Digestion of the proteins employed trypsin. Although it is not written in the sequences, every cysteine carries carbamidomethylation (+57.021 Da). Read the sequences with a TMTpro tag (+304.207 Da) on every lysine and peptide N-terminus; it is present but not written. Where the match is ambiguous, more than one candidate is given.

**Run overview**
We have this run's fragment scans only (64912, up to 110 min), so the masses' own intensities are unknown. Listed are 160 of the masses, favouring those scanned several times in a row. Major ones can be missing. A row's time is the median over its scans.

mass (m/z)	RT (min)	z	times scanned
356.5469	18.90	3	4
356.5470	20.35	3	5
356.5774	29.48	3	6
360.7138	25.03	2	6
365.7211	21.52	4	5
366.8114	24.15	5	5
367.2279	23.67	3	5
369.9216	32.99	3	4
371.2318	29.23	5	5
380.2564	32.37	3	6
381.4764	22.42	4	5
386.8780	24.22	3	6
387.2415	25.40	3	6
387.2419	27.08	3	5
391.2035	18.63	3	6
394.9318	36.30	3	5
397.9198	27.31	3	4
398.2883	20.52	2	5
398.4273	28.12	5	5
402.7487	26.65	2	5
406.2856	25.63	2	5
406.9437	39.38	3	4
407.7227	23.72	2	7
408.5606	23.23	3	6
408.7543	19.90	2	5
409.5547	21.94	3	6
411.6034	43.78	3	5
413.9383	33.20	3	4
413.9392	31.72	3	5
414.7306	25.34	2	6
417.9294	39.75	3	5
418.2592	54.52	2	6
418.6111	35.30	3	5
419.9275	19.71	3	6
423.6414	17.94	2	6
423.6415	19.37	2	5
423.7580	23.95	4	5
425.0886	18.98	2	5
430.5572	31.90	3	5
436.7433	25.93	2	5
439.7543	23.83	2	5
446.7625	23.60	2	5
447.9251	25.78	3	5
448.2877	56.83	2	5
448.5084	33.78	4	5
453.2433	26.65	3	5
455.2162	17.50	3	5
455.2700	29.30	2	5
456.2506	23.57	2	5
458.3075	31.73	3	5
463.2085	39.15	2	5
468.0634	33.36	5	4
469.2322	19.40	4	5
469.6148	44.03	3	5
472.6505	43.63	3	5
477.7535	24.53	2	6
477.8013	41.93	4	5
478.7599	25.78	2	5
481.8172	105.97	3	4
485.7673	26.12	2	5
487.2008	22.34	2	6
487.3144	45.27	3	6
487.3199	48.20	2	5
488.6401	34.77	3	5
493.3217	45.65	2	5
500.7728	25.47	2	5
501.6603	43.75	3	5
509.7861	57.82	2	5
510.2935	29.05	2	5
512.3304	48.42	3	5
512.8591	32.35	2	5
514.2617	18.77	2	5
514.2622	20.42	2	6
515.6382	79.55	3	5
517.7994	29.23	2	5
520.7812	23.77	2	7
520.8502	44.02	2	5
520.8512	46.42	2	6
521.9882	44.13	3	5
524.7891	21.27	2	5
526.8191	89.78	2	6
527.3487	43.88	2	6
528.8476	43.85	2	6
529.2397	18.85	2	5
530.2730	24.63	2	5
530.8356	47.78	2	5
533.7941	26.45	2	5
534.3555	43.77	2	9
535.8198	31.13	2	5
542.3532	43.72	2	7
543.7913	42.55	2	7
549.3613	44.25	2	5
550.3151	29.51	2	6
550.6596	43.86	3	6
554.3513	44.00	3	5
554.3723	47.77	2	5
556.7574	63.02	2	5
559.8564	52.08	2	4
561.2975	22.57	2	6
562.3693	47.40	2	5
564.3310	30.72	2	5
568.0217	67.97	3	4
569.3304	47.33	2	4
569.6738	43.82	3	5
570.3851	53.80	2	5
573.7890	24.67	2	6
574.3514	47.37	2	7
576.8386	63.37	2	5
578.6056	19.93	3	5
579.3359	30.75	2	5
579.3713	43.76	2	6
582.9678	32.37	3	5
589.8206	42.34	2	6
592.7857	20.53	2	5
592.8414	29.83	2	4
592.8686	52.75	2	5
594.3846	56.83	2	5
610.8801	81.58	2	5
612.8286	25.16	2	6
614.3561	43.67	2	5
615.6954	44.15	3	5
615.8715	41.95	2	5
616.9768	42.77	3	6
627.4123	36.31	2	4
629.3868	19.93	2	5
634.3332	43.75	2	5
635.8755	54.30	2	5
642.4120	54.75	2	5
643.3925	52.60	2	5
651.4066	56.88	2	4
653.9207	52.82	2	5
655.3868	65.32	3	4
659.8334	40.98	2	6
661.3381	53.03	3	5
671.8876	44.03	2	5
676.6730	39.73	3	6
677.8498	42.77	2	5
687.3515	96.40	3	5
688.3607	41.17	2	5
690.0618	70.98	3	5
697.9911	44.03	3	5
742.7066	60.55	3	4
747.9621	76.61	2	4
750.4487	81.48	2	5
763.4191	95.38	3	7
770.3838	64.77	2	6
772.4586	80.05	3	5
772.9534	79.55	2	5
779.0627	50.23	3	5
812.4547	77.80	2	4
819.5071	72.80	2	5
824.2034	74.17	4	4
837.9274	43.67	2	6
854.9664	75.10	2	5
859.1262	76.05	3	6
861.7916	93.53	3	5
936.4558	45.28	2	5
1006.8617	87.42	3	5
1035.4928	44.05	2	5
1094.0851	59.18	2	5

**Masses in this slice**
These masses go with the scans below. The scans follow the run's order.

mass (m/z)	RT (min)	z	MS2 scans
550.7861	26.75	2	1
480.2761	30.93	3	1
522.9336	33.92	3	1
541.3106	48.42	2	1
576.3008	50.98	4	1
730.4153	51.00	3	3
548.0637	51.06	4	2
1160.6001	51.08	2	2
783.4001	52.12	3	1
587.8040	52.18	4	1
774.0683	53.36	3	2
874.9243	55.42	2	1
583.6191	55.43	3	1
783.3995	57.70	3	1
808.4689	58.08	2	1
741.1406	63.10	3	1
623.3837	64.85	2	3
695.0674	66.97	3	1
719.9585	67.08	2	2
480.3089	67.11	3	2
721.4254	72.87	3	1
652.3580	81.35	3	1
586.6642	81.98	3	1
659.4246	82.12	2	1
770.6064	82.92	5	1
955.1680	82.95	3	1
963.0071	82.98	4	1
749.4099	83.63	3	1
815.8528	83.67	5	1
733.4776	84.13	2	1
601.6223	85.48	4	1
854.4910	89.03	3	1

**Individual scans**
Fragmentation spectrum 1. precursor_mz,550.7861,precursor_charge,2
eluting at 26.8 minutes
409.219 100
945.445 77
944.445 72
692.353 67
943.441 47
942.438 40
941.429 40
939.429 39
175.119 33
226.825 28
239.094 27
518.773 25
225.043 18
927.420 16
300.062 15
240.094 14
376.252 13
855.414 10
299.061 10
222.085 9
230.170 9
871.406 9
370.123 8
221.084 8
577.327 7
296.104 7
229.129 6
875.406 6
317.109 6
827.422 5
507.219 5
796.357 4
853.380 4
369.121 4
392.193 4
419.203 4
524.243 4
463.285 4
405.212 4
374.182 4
Peak identities: 409.22: y(3) | 692.35: b(4) | 175.12: y(1) | 376.25: b(1) | 855.41: b(5) | 577.33: b(3) | 229.13: y(2)-NH3 | 317.11: internal SND | 827.42: a(5) | 507.22: y(4)-NH3 | 392.19: y(3)-NH3 | 524.24: y(4) | 463.29: b(2)
Candidate: ASNDYAR
Probability correct: 99%

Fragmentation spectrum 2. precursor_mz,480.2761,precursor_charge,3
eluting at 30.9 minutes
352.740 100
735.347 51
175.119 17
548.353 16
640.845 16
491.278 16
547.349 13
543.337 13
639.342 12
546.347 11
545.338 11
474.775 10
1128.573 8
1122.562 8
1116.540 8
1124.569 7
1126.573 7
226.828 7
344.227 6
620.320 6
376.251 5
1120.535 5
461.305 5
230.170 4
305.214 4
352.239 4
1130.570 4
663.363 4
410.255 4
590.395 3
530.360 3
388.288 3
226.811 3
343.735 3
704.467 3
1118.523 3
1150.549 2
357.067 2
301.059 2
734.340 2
Peak identities: 352.74: y(3)++ | 735.35: b(4) | 175.12: y(1) | 491.28: b(2) | 474.78: y(5)++ | 344.23: y(3)-NH3++ | 620.32: b(3) | 376.25: b(1) | 305.21: intact tag | 410.26: y(4)++ | 590.40: y(2)-NH3 | 530.36: internal PK | 704.47: y(3)
Candidate: ADEDPKR
Probability correct: 99%

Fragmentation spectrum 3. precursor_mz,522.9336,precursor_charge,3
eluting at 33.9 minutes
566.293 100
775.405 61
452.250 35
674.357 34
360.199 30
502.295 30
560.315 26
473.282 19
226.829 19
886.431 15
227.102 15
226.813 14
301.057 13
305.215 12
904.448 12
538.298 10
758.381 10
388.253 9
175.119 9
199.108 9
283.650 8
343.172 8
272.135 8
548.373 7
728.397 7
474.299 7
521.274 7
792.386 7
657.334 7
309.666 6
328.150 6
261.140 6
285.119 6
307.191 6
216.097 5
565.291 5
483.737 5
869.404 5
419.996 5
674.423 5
Peak identities: 566.29: b(2) | 775.41: y(7) | 452.25: b(1) | 674.36: y(6) | 360.20: y(3) | 502.30: b(2)-CH4SO | 560.32: y(5) | 473.28: y(4) | 886.43: y(8)-H2O | 227.10: internal PE | 305.22: intact tag | 904.45: y(8) | 538.30: a(2) | 758.38: y(7)-NH3 | 175.12: y(1) | 199.11: internal PE-CO | 343.17: y(3)-NH3 | 272.14: y(2)-NH3 | 792.39: b(4) | 657.33: y(6)-NH3 | 328.15: internal PET | 216.10: internal TN
Candidate: M[Oxidation]NPETNSIANR
Probability correct: 99%

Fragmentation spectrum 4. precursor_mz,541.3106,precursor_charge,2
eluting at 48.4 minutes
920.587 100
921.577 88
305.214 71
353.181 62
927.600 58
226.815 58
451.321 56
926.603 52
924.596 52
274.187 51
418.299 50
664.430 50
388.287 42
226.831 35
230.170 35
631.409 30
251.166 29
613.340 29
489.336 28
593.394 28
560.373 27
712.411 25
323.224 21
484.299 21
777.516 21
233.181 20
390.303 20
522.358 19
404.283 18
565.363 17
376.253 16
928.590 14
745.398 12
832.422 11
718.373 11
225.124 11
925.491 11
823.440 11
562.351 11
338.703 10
Peak identities: none made
Candidate: not identified

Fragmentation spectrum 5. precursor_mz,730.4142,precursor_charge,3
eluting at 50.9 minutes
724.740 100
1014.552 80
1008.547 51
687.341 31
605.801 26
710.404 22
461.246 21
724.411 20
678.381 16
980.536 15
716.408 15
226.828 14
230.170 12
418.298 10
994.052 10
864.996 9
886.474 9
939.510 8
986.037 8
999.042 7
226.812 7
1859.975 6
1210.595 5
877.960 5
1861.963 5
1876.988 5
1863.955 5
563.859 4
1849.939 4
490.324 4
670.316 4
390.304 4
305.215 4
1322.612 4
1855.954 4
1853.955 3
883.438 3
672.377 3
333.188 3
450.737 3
Peak identities: 724.74: p-NH3+++ | 687.34: y(6) | 605.80: y(10)++ | 461.25: y(4) | 724.41: p-H2O+++ | 418.30: b(1) | 865.00: b(9)++ | 886.47: y(12)++ | 1210.60: y(10) | 877.96: y(12)-NH3++ | 563.86: b(4)++ | 490.32: b(3)++ | 670.32: y(11)++ | 390.30: a(1) | 305.22: intact tag | 1322.61: y(11)-NH3 | 883.44: y(8)-NH3 | 333.19: y(3) | 450.74: y(8)++
Candidate: IKEFYGRPEQASR
Probability correct: 99%

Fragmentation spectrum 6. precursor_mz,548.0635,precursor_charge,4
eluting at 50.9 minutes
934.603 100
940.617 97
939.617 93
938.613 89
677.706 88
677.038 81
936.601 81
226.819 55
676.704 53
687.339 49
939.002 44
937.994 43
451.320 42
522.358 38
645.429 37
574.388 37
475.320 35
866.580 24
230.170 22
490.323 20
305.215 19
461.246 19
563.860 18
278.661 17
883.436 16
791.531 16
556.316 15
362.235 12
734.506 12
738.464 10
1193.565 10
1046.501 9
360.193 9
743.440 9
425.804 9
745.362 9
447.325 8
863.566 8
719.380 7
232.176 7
The same neutral mass as scan 5, at another charge and at about the same time. Shared peaks include that scan's b(3)++, b(4)++, y(4) and y(6).
Peak identities: 687.34: y(6) | 490.32: b(3)++ | 305.22: intact tag | 461.25: y(4) | 563.86: b(4)++ | 883.44: y(8)-NH3 | 1193.57: y(10)-NH3 | 1046.50: y(9)-NH3 | 743.44: b(7)-NH3++ | 425.80: b(2)++
Candidate: IKEFYGRPEQASR
Probability correct: 90%

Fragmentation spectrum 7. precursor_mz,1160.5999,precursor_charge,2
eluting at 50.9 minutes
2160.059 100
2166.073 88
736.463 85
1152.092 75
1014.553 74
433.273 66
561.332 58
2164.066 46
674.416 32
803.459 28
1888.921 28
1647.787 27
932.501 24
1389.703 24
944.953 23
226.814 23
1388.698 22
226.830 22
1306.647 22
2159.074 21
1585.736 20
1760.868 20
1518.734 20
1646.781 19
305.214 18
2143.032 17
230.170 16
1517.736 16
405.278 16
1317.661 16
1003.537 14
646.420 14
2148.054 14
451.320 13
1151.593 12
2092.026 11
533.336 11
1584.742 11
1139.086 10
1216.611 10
Peak identities: 736.46: y(3) | 1152.09: p-NH3++ | 1014.55: y(5) | 433.27: b(1) | 561.33: b(2) | 674.42: b(3) | 803.46: b(4) | 1647.79: y(11) isotope | 932.50: b(5) | 1389.70: y(9) isotope | 1388.70: y(9) | 1306.65: b(9) | 1518.73: y(10) isotope | 1646.78: y(11) | 305.21: intact tag | 1517.74: y(10) | 405.28: a(1) | 1317.66: y(8) | 1003.54: b(6) | 646.42: a(3) | 451.32: y(1) | 1151.59: p-H2O++ | 533.34: a(2) | 1584.74: b(11) | 1216.61: y(7)
Candidate: QQIEEATSDYDREK
Probability correct: 99%

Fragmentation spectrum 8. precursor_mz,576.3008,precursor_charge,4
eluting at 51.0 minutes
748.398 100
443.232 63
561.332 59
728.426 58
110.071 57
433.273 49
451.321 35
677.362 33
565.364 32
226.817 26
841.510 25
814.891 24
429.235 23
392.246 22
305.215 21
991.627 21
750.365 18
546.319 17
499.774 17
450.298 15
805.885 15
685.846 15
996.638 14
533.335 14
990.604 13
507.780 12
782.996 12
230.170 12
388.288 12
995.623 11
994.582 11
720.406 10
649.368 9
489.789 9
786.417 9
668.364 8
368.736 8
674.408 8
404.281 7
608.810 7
Against scan 7, this peptide measures about 18.01 Da lighter. The peaks in common include scan 7's b(1), b(2) and y(1).
Peak identities: 561.33: b(2) | 433.27: b(1) | 451.32: y(1) | 814.89: y(11)++ | 305.22: intact tag | 750.37: y(10)++ | 805.89: y(11)-H2O++ | 685.85: y(9)++ | 533.34: a(2) | 507.78: y(5)++ | 368.74: y(3)++ | 608.81: y(7)++
Candidate: QQIEEAT[Dehydrated]SDYDREK
Probability correct: 75%

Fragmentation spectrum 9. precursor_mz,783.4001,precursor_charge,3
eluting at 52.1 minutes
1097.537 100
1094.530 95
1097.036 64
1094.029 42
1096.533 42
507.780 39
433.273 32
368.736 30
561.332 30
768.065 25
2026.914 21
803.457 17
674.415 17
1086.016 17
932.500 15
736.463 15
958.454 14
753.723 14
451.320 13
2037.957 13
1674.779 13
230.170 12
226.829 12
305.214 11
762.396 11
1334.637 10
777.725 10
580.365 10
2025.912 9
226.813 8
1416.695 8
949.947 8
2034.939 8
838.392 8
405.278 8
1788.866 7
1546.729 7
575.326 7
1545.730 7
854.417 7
Relative to scan 7, this peptide measures about 27.99 Da heavier. Shared peaks include that scan's b(1), b(2), b(3), b(4), b(5), y(1) and y(3). Shifted by that mass: that scan's b(9) to 1334.64, y(9) to 1416.70, y(10) to 1545.73, y(11) to 1674.78.
Peak identities: 507.78: y(5)++ | 433.27: b(1) | 368.74: y(3)++ | 561.33: b(2) | 803.46: b(4) | 674.42: b(3) | 932.50: b(5) | 736.46: y(3) | 451.32: y(1) | 1674.78: y(11) | 305.21: intact tag | 1334.64: b(9) | 777.73: p-NH3+++ | 580.37: y(2) | 1416.70: y(9) | 949.95: y(13)-NH3++ | 405.28: a(1) | 1546.73: y(10) isotope | 1545.73: y(10)
Candidate: QQIEEATS[Formyl]DYDREK
Probability correct: 55%
Runners-up: QQIEEAT[Formyl]SDYDREK, probability 35%
Positional isomers that this scan does not fully resolve.

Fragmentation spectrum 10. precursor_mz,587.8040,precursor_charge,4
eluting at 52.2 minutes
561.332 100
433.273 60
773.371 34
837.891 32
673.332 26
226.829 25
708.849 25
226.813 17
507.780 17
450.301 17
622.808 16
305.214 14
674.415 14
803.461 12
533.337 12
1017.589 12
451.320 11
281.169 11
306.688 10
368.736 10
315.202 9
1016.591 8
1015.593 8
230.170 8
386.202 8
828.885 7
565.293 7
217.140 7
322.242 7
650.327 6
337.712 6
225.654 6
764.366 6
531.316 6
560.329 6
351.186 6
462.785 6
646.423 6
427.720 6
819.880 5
Against scan 7, this peptide measures about 28.00 Da heavier. Shared peaks include scan 7's b(1), b(2), b(3), b(4) and y(1).
Peak identities: 561.33: b(2) | 433.27: b(1) | 773.37: y(10)++ | 837.89: y(11)++ | 673.33: y(8)++ | 708.85: y(9)++ | 507.78: y(5)++ | 622.81: y(7)++ | 305.21: intact tag | 674.42: b(3) | 803.46: b(4) | 533.34: a(2) | 451.32: y(1) | 368.74: y(3)++ | 828.89: y(11)-H2O++ | 565.29: y(6)++ | 764.37: y(10)-H2O++ | 646.42: a(3)
Candidate: QQIEEATS[Formyl]DYDREK
Probability correct: 85%

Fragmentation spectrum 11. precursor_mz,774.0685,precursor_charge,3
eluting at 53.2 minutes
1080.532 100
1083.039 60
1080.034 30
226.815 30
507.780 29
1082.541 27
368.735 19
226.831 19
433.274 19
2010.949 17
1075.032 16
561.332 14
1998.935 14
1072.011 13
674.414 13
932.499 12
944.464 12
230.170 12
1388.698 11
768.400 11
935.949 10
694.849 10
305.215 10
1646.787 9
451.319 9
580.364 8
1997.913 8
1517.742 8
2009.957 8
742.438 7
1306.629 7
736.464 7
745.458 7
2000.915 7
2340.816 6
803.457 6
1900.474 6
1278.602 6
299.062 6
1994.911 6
The same neutral mass as scan 7, in a different charge state, but 2 min later. Recurring here: scan 7's b(3), b(4), b(5), y(1), y(3), y(9), y(10) and y(11).
Peak identities: 507.78: y(5)++ | 368.74: y(3)++ | 433.27: b(1) | 561.33: b(2) | 674.41: b(3) | 932.50: b(5) | 944.46: y(13)++ | 1388.70: y(9) | 768.40: p-NH3+++ | 935.95: y(13)-NH3++ | 694.85: y(9)++ | 305.22: intact tag | 1646.79: y(11) | 451.32: y(1) | 580.36: y(2) | 1517.74: y(10) | 736.46: y(3) | 803.46: b(4)
Candidate: QQIEEATSDYDREK
Probability correct: 99%

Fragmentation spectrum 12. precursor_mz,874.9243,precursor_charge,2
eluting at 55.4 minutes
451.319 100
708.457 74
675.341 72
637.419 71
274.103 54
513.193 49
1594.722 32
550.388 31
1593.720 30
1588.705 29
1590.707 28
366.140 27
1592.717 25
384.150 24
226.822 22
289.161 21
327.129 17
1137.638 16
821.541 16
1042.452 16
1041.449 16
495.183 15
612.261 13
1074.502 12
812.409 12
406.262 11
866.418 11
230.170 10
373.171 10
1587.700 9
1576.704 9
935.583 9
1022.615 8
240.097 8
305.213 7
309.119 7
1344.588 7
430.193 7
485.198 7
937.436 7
Peak identities: 675.34: y(6) | 289.16: y(2) | 1074.50: b(6) | 812.41: b(4) | 406.26: b(1) | 866.42: p-NH3++ | 305.21: intact tag | 937.44: y(8)
Candidate: TYNEFDGSLENR
Probability correct: 90%

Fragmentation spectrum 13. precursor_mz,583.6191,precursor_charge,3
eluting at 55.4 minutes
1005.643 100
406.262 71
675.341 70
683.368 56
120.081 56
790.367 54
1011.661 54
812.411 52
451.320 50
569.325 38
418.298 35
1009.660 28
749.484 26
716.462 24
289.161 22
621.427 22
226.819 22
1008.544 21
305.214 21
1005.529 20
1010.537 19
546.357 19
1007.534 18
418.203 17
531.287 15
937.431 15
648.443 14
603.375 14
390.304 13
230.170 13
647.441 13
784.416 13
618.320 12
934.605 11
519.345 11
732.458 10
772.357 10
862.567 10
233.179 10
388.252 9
Same neutral mass as scan 12, at another charge and at about the same time. The peaks in common include scan 12's b(1), b(4), y(2), y(6) and y(8).
Peak identities: 406.26: b(1) | 675.34: y(6) | 683.37: b(3) | 120.08: imm. F | 790.37: y(7) | 812.41: b(4) | 569.33: b(2) | 289.16: y(2) | 305.21: intact tag | 418.20: y(3) | 531.29: y(4) | 937.43: y(8) | 784.42: a(4) | 618.32: y(5) | 772.36: y(7)-H2O
Candidate: TYNEFDGSLENR
Probability correct: 99%

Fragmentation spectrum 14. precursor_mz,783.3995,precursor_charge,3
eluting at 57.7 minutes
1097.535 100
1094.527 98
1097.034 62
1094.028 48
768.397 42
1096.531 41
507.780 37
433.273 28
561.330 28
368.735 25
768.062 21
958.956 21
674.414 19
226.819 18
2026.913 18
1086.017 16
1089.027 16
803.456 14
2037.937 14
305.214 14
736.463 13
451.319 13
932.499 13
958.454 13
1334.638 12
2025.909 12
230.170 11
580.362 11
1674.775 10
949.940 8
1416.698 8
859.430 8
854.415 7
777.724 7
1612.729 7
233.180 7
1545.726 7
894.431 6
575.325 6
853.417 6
The same neutral mass as scan 10, in a different charge state, but 6 min later. The peaks in common include scan 10's b(1), b(2), b(3), b(4), y(1), y(3)++ and y(5)++.
Peak identities: 507.78: y(5)++ | 433.27: b(1) | 561.33: b(2) | 368.74: y(3)++ | 958.96: y(13)++ isotope | 674.41: b(3) | 803.46: b(4) | 305.21: intact tag | 736.46: y(3) | 451.32: y(1) | 932.50: b(5) | 958.45: y(13)++ | 1334.64: b(9) | 580.36: y(2) | 1674.78: y(11) | 949.94: y(13)-NH3++ | 1416.70: y(9) | 777.72: p-NH3+++ | 1612.73: b(11) | 1545.73: y(10) | 894.43: y(12)++
Candidate: QQIEEATS[Formyl]DYDREK
Probability correct: 55%
Runners-up: QQIEEAT[Formyl]SDYDREK, probability 35%
Positional isomers that this scan does not fully resolve.

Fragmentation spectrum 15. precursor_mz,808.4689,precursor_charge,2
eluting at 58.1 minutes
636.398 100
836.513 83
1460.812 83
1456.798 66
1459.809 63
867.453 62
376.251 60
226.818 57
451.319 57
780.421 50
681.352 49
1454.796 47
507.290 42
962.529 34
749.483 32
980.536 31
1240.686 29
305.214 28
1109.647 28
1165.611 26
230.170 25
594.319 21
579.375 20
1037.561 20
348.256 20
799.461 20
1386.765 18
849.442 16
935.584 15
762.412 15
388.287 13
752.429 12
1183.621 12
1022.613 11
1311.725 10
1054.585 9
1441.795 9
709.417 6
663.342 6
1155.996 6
Peak identities: 636.40: y(3) | 836.51: y(5) | 867.45: b(6) | 376.25: b(1) | 451.32: y(1) | 780.42: b(5) | 681.35: b(4) | 507.29: b(2) | 962.53: b(7)-H2O | 749.48: y(4) | 980.54: b(7) | 1240.69: y(9) | 305.21: intact tag | 1109.65: y(8) | 1165.61: b(9) | 594.32: b(3) | 579.38: y(2) | 1037.56: b(8) | 348.26: a(1) | 799.46: p-H2O++ | 849.44: b(6)-H2O | 935.58: y(6) | 762.41: b(5)-H2O | 752.43: a(5) | 1022.61: y(7) | 663.34: b(4)-H2O
Candidate: AMSSVSLGQK
Probability correct: 99%

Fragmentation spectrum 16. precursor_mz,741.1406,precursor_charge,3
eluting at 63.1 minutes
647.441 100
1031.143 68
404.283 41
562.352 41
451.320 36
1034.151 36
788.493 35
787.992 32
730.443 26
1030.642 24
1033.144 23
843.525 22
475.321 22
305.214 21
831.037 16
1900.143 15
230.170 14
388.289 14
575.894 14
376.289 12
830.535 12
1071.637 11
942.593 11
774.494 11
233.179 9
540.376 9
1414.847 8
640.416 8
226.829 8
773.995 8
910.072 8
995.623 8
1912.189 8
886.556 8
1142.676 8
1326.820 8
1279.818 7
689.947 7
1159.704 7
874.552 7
Peak identities: 647.44: y(3) | 404.28: b(1) | 562.35: b(3) | 451.32: y(1) | 788.49: b(10)++ isotope | 787.99: b(10)++ | 730.44: b(5) | 843.53: b(6) | 475.32: b(2) | 305.21: intact tag | 831.04: y(10)++ isotope | 575.89: y(5)++ | 376.29: a(1) | 830.54: y(10)++ | 1071.64: b(8) | 942.59: b(7) | 540.38: y(4)++ | 640.42: y(6)++ | 1142.68: b(9) | 1279.82: y(6) | 689.95: y(7)++
Candidate: VASPAIVEAKPVK
Probability correct: 99%

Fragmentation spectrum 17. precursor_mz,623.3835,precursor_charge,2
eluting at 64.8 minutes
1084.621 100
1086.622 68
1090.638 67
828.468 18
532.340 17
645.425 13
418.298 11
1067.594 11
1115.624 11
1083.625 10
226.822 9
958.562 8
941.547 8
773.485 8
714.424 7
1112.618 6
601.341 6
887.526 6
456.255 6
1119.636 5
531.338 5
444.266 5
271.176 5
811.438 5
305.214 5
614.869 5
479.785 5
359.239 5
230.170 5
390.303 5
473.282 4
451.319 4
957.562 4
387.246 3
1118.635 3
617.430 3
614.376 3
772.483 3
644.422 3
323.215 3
Peak identities: 828.47: y(7) | 532.34: b(2) | 645.43: b(3) | 418.30: b(1) | 958.56: b(6) | 773.49: b(4) | 714.42: y(6) | 601.34: y(5) | 887.53: b(5) | 456.26: y(4)-NH3 | 271.18: y(2)-NH3 | 811.44: y(7)-NH3 | 305.21: intact tag | 614.87: p-NH3++ | 359.24: y(3) | 390.30: a(1) | 473.28: y(4) | 617.43: a(3) | 614.38: p-H2O++
Candidate: LNIQNALR
Probability correct: 99%

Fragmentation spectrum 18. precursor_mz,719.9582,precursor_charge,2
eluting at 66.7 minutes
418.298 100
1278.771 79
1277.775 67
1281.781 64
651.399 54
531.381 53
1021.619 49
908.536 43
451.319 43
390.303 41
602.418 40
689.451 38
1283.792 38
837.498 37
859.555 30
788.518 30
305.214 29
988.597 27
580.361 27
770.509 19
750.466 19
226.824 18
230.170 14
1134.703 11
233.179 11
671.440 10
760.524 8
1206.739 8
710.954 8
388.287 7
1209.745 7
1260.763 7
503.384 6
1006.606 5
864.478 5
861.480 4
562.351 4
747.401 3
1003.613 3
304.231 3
Peak identities: 418.30: b(1) | 651.40: y(3) | 531.38: b(2) | 1021.62: y(7) | 908.54: y(6) | 451.32: y(1) | 390.30: a(1) | 602.42: b(3) | 689.45: b(4) | 837.50: y(5) | 859.56: b(6) | 788.52: b(5) | 305.21: intact tag | 988.60: b(7) | 580.36: y(2) | 770.51: b(5)-H2O | 750.47: y(4) | 671.44: b(4)-H2O | 760.52: a(5) | 710.95: p-H2O++ | 503.38: a(2) | 562.35: y(2)-H2O | 1003.61: y(7)-H2O
Candidate: IIASVAEK
Probability correct: 99%

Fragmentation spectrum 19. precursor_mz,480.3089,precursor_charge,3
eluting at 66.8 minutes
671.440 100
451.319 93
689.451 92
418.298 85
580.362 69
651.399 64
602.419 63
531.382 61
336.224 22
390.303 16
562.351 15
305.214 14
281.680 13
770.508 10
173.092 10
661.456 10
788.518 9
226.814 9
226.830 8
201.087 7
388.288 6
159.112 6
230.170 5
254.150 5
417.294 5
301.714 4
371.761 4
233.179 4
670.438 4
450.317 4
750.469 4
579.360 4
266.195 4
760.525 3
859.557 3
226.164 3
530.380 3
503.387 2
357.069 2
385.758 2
Same neutral mass as scan 18, at another charge and at about the same time. The peaks in common include scan 18's b(3), b(4), b(5), b(6), y(1), y(2), y(3) and y(4).
Peak identities: 671.44: b(4)-H2O | 451.32: y(1) | 689.45: b(4) | 418.30: b(1) | 580.36: y(2) | 651.40: y(3) | 602.42: b(3) | 531.38: b(2) | 390.30: a(1) | 562.35: y(2)-H2O | 305.21: intact tag | 281.68: y(2)-H2O++ | 770.51: b(5)-H2O | 173.09: internal AE-CO | 661.46: a(4) | 788.52: b(5) | 201.09: internal AE | 750.47: y(4) | 760.53: a(5) | 859.56: b(6) | 226.16: y(1)++ | 503.39: a(2)
Candidate: IIASVAEK
Probability correct: 99%

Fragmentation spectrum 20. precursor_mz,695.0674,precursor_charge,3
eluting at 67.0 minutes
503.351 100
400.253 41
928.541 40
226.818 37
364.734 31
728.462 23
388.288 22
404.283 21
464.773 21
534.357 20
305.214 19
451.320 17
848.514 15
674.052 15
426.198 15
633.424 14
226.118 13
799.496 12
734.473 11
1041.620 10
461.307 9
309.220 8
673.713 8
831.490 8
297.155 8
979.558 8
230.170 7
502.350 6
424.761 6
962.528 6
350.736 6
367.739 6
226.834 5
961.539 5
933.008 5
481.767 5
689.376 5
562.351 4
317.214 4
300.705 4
Peak identities: none made
Candidate: unidentified

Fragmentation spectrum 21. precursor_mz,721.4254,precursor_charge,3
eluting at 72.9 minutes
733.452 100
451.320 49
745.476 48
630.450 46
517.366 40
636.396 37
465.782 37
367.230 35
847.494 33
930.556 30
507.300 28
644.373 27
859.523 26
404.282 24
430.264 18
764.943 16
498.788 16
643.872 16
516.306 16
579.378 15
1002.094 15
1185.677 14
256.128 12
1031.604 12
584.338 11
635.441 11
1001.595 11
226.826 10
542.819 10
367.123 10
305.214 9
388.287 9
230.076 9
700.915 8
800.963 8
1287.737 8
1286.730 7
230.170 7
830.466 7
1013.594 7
Peak identities: 507.30: b(6)-H2O++ | 644.37: y(8)++ | 516.31: b(6)++ | 1031.60: b(6) | 700.92: y(9)++ | 1287.74: y(8) | 1013.59: b(6)-H2O
Candidate: TLENIRTQGHRTK
Probability correct: 60%

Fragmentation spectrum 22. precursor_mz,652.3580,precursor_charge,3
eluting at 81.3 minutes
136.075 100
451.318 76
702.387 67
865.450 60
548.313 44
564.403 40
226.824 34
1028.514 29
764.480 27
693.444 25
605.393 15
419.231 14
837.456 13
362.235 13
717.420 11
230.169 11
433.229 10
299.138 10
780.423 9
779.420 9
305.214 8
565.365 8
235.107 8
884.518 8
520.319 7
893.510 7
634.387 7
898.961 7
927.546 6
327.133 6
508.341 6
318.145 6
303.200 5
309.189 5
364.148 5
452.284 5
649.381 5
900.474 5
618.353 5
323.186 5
Peak identities: 136.08: imm. Y | 451.32: y(1) | 702.39: b(4) | 865.45: b(5) | 548.31: b(2) | 564.40: y(2) | 1028.51: b(6) | 764.48: y(4) | 693.44: y(3) | 837.46: a(5) | 362.24: b(1) | 299.14: internal YY-CO | 305.21: intact tag | 235.11: internal YA | 520.32: a(2) | 927.55: y(5) | 327.13: internal YY | 318.15: internal PGY | 364.15: internal YAE
Candidate: GWPGYYYAELK
Probability correct: 99%

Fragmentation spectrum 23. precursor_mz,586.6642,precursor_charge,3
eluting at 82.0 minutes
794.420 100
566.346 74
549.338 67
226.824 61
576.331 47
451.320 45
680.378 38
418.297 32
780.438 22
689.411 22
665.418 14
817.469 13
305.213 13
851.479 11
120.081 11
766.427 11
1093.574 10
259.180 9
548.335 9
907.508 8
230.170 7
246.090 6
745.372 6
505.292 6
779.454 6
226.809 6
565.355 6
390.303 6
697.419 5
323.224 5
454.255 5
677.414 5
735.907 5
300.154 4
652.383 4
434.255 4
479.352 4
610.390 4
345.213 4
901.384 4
Peak identities: 794.42: b(4) | 566.35: y(2) | 549.34: b(2) | 451.32: y(1) | 680.38: b(3) | 418.30: b(1) | 780.44: y(4) | 665.42: y(3) | 305.21: intact tag | 851.48: y(5) | 766.43: a(4) | 1093.57: b(7) | 548.34: y(2)-H2O | 907.51: b(5) | 246.09: internal MN | 390.30: a(1) | 300.15: internal LAD | 652.38: a(3)
Candidate: LMMNLADVDK
Probability correct: 99%

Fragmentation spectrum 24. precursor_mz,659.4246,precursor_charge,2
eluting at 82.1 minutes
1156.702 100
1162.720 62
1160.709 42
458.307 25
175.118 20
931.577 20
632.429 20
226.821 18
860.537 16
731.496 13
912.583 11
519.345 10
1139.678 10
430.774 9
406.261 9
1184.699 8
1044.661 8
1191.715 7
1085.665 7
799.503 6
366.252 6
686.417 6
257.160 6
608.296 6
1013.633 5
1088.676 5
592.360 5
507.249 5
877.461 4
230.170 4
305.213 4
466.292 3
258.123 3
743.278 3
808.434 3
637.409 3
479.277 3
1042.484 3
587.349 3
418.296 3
Peak identities: 458.31: y(4) | 175.12: y(1) | 931.58: b(6) | 632.43: b(3) | 860.54: b(5) | 731.50: b(4) | 912.58: y(8) | 519.35: b(2) | 406.26: b(1) | 1044.66: b(7) | 799.50: y(7) | 686.42: y(6) | 257.16: y(2)-NH3 | 305.21: intact tag | 587.35: y(5)
Candidate: TLIVEAIVR
Probability correct: 99%

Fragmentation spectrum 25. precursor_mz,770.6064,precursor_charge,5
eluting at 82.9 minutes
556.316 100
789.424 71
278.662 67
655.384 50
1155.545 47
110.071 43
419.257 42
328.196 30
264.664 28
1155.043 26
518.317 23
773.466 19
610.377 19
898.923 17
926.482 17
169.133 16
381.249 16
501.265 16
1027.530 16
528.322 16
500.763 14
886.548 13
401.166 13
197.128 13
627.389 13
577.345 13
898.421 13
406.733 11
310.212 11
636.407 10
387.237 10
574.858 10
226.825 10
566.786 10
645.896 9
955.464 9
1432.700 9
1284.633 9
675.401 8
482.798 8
Peak identities: 556.32: b(2) | 789.42: y(6) | 278.66: b(2)++ | 655.38: b(3) | 1155.55: y(20)++ isotope | 110.07: imm. H | 419.26: b(1) | 328.20: b(3)++ | 1155.04: y(20)++ | 518.32: b(7)++ | 610.38: b(9)++ | 898.92: y(15)++ isotope | 926.48: y(7) | 169.13: internal VP-CO | 381.25: internal PVLA | 1027.53: y(8) | 528.32: a(2) | 401.17: internal PSSE | 197.13: internal VP | 627.39: a(3) | 898.42: y(15)++ | 310.21: internal PVL | 574.86: b(8)++ | 645.90: b(10)++ | 1284.63: y(10) | 482.80: b(6)++
Candidate: NHVPVLAIAAHIPSSEIGSGYFQETHPQELFR
Probability correct: 90%

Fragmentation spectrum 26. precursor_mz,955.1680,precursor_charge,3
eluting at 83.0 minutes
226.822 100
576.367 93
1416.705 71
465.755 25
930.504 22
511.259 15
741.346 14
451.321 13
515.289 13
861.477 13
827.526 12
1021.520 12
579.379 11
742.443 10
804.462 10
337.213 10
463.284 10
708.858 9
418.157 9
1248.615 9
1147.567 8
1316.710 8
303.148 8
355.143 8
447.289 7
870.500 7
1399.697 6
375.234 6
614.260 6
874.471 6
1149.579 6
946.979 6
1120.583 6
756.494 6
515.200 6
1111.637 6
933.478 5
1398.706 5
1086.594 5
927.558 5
Peak identities: 576.37: b(3) | 1416.71: y(15) | 861.48: b(6) | 1021.52: b(7) | 804.46: b(5) | 463.28: b(2) | 708.86: y(15)++ | 418.16: internal SESN | 1248.62: y(13) | 1147.57: y(12) | 1316.71: b(10)-H2O | 1399.70: y(15)-NH3 | 375.23: y(3) | 874.47: y(9) | 1120.58: b(8) | 1398.71: y(15)-H2O
Candidate: SAIPMGCVLTLPATGSESNAGAVISR
Probability correct: 90%

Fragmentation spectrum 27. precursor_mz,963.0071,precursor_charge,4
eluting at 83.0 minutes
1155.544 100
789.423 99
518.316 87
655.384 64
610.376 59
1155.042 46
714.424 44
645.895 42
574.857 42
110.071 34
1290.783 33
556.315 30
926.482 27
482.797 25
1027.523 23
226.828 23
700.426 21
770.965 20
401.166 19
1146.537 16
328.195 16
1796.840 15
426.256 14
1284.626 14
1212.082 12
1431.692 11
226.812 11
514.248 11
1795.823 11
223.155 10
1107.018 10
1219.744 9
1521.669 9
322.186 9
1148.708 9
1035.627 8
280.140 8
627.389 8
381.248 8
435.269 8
Same neutral mass as scan 25, at another charge and at about the same time. Shared peaks include that scan's b(8)++, b(9)++, b(10)++, y(6), y(7), y(8), y(10) and y(20)++.
Peak identities: 1155.54: y(20)++ isotope | 789.42: y(6) | 518.32: b(7)++ | 655.38: b(3) | 610.38: b(9)++ | 1155.04: y(20)++ | 714.42: b(11)++ | 645.90: b(10)++ | 574.86: b(8)++ | 110.07: imm. H | 1290.78: b(10) | 556.32: b(2) | 926.48: y(7) | 482.80: b(6)++ | 1027.52: y(8) | 770.97: b(12)++ | 401.17: internal PSSE | 1146.54: y(20)-NH3++ | 328.20: b(3)++ | 1796.84: y(15) isotope | 426.26: b(5)++ | 1284.63: y(10) | 1431.69: y(11) | 514.25: internal PSSEI | 1795.82: y(15) | 1219.74: b(9) | 322.19: y(2) | 1148.71: b(8) | 1035.63: b(7) | 280.14: internal AAH | 627.39: a(3) | 381.25: internal PVLA | 435.27: y(3)
Candidate: NHVPVLAIAAHIPSSEIGSGYFQETHPQELFR
Probability correct: 99%

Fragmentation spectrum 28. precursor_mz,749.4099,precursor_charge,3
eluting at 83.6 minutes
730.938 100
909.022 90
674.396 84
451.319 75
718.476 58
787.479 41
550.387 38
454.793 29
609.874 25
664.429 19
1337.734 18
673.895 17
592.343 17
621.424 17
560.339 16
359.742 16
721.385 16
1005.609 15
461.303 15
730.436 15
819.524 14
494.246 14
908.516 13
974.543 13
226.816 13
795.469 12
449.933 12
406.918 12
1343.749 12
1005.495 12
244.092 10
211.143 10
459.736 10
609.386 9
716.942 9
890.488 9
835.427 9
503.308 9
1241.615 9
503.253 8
Peak identities: 451.32: y(1) | 550.39: y(2) | 664.43: y(3) | 592.34: b(3) | 721.39: b(4) | 1005.61: y(6) | 461.30: b(2) | 795.47: y(4) | 1005.50: b(7)-H2O | 835.43: b(5) | 503.31: y(6)++ | 1241.62: b(9)
Candidate: GVMENTSFAPLMNVK
Probability correct: 99%

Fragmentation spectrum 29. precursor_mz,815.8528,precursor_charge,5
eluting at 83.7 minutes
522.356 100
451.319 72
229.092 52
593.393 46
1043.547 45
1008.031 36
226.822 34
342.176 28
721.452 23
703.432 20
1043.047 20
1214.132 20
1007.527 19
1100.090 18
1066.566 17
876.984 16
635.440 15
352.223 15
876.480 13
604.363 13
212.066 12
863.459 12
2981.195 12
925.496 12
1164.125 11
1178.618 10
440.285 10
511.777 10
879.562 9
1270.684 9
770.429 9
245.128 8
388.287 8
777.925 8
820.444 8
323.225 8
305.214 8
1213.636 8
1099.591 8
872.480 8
Peak identities: 522.36: y(2) | 451.32: y(1) | 703.43: b(4) | 635.44: y(3) | 604.36: b(3) | 863.46: b(5) | 1178.62: b(8)-H2O | 440.29: y(5)++ | 879.56: y(5) | 305.21: intact tag | 872.48: b(10)++
Candidate: DLAVCIYGDKVPADKYMNTEPFLAK
Probability correct: 90%

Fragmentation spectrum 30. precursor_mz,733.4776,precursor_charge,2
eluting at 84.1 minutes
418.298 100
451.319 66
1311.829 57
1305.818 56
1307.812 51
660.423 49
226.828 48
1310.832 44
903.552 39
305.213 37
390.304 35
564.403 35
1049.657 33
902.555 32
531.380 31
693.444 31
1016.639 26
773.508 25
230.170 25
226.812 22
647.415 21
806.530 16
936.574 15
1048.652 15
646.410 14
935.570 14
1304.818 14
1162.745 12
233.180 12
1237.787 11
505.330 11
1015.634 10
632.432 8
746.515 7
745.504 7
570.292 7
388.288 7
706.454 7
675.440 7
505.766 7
Peak identities: 418.30: b(1) | 451.32: y(1) | 660.42: b(3) | 305.21: intact tag | 390.30: a(1) | 564.40: y(2) | 902.56: b(5) | 531.38: b(2) | 693.44: y(3) | 773.51: b(4) | 806.53: y(4) | 936.57: y(5) isotope | 1048.65: y(6) | 935.57: y(5) | 1015.63: b(6) | 632.43: a(3) | 675.44: y(3)-H2O
Candidate: ILEIELK
Probability correct: 99%

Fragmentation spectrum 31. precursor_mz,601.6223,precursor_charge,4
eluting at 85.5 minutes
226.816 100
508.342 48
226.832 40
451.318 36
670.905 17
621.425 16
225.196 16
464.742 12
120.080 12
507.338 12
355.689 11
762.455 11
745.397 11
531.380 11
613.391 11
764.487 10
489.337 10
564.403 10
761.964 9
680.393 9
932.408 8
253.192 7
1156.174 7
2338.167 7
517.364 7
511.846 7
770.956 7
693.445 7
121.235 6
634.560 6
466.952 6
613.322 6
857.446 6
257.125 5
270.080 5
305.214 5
Peak identities: 451.32: y(1) | 670.91: b(6)++ | 120.08: imm. F | 762.46: b(8)-NH3++ | 613.39: b(5)++ | 764.49: y(4) | 564.40: y(2) | 761.96: b(8)-H2O++ | 680.39: b(3) | 770.96: b(8)++ | 693.45: y(3) | 305.21: intact tag
Candidate: FVEIKDLSVAELK
Probability correct: 99%

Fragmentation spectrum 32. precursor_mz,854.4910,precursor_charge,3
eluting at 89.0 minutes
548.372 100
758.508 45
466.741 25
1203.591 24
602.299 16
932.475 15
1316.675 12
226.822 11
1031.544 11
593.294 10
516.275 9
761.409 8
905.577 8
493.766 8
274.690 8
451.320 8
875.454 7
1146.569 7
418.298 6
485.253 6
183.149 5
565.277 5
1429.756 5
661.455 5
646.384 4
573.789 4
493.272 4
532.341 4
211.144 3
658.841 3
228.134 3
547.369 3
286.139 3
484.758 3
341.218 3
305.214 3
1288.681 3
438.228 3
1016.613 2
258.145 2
Peak identities: 548.37: y(2) | 758.51: y(4) | 1203.59: b(9) | 932.48: b(6) | 1316.68: b(10) | 1031.54: b(7) | 761.41: b(4) | 905.58: y(5) | 274.69: y(2)++ | 451.32: y(1) | 875.45: b(5) | 1146.57: b(8) | 418.30: b(1) | 183.15: internal PL-CO | 1429.76: b(11) | 661.46: y(3) | 646.38: b(3) | 532.34: b(2) | 211.14: internal PL | 228.13: internal VQ | 286.14: internal DGI | 341.22: internal LVQ | 305.21: intact tag | 1288.68: a(10) | 1016.61: y(6)-NH3
Candidate: LNNDNGVDGILVQFPLPK
Probability correct: 99%

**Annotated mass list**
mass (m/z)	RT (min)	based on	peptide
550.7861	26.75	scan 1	ASNDYAR
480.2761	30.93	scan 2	ADEDPKR
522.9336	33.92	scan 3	M[Oxidation]NPETNSIANR
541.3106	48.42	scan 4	not assigned
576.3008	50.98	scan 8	QQIEEAT[Dehydrated]SDYDREK (uncertain)
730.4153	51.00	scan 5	IKEFYGRPEQASR
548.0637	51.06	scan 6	IKEFYGRPEQASR
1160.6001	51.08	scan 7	QQIEEATSDYDREK
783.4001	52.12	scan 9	QQIEEATS[Formyl]DYDREK (site uncertain)
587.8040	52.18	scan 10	QQIEEATS[Formyl]DYDREK
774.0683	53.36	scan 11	QQIEEATSDYDREK
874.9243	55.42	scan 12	TYNEFDGSLENR
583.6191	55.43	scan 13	TYNEFDGSLENR
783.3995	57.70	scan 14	QQIEEATS[Formyl]DYDREK (site uncertain)
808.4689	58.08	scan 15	AMSSVSLGQK
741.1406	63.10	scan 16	VASPAIVEAKPVK
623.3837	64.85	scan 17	LNIQNALR
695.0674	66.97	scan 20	not assigned
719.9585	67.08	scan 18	IIASVAEK
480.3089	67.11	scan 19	IIASVAEK
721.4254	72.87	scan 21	TLENIRTQGHRTK (uncertain)
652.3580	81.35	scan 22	GWPGYYYAELK
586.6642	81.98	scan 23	LMMNLADVDK
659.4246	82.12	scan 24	TLIVEAIVR
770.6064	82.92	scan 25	NHVPVLAIAAHIPSSEIGSGYFQETHPQELFR
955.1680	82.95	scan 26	SAIPMGCVLTLPATGSESNAGAVISR
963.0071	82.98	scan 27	NHVPVLAIAAHIPSSEIGSGYFQETHPQELFR
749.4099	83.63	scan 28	GVMENTSFAPLMNVK
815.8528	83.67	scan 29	DLAVCIYGDKVPADKYMNTEPFLAK
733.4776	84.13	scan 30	ILEIELK
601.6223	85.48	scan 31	FVEIKDLSVAELK
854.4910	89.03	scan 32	LNNDNGVDGILVQFPLPK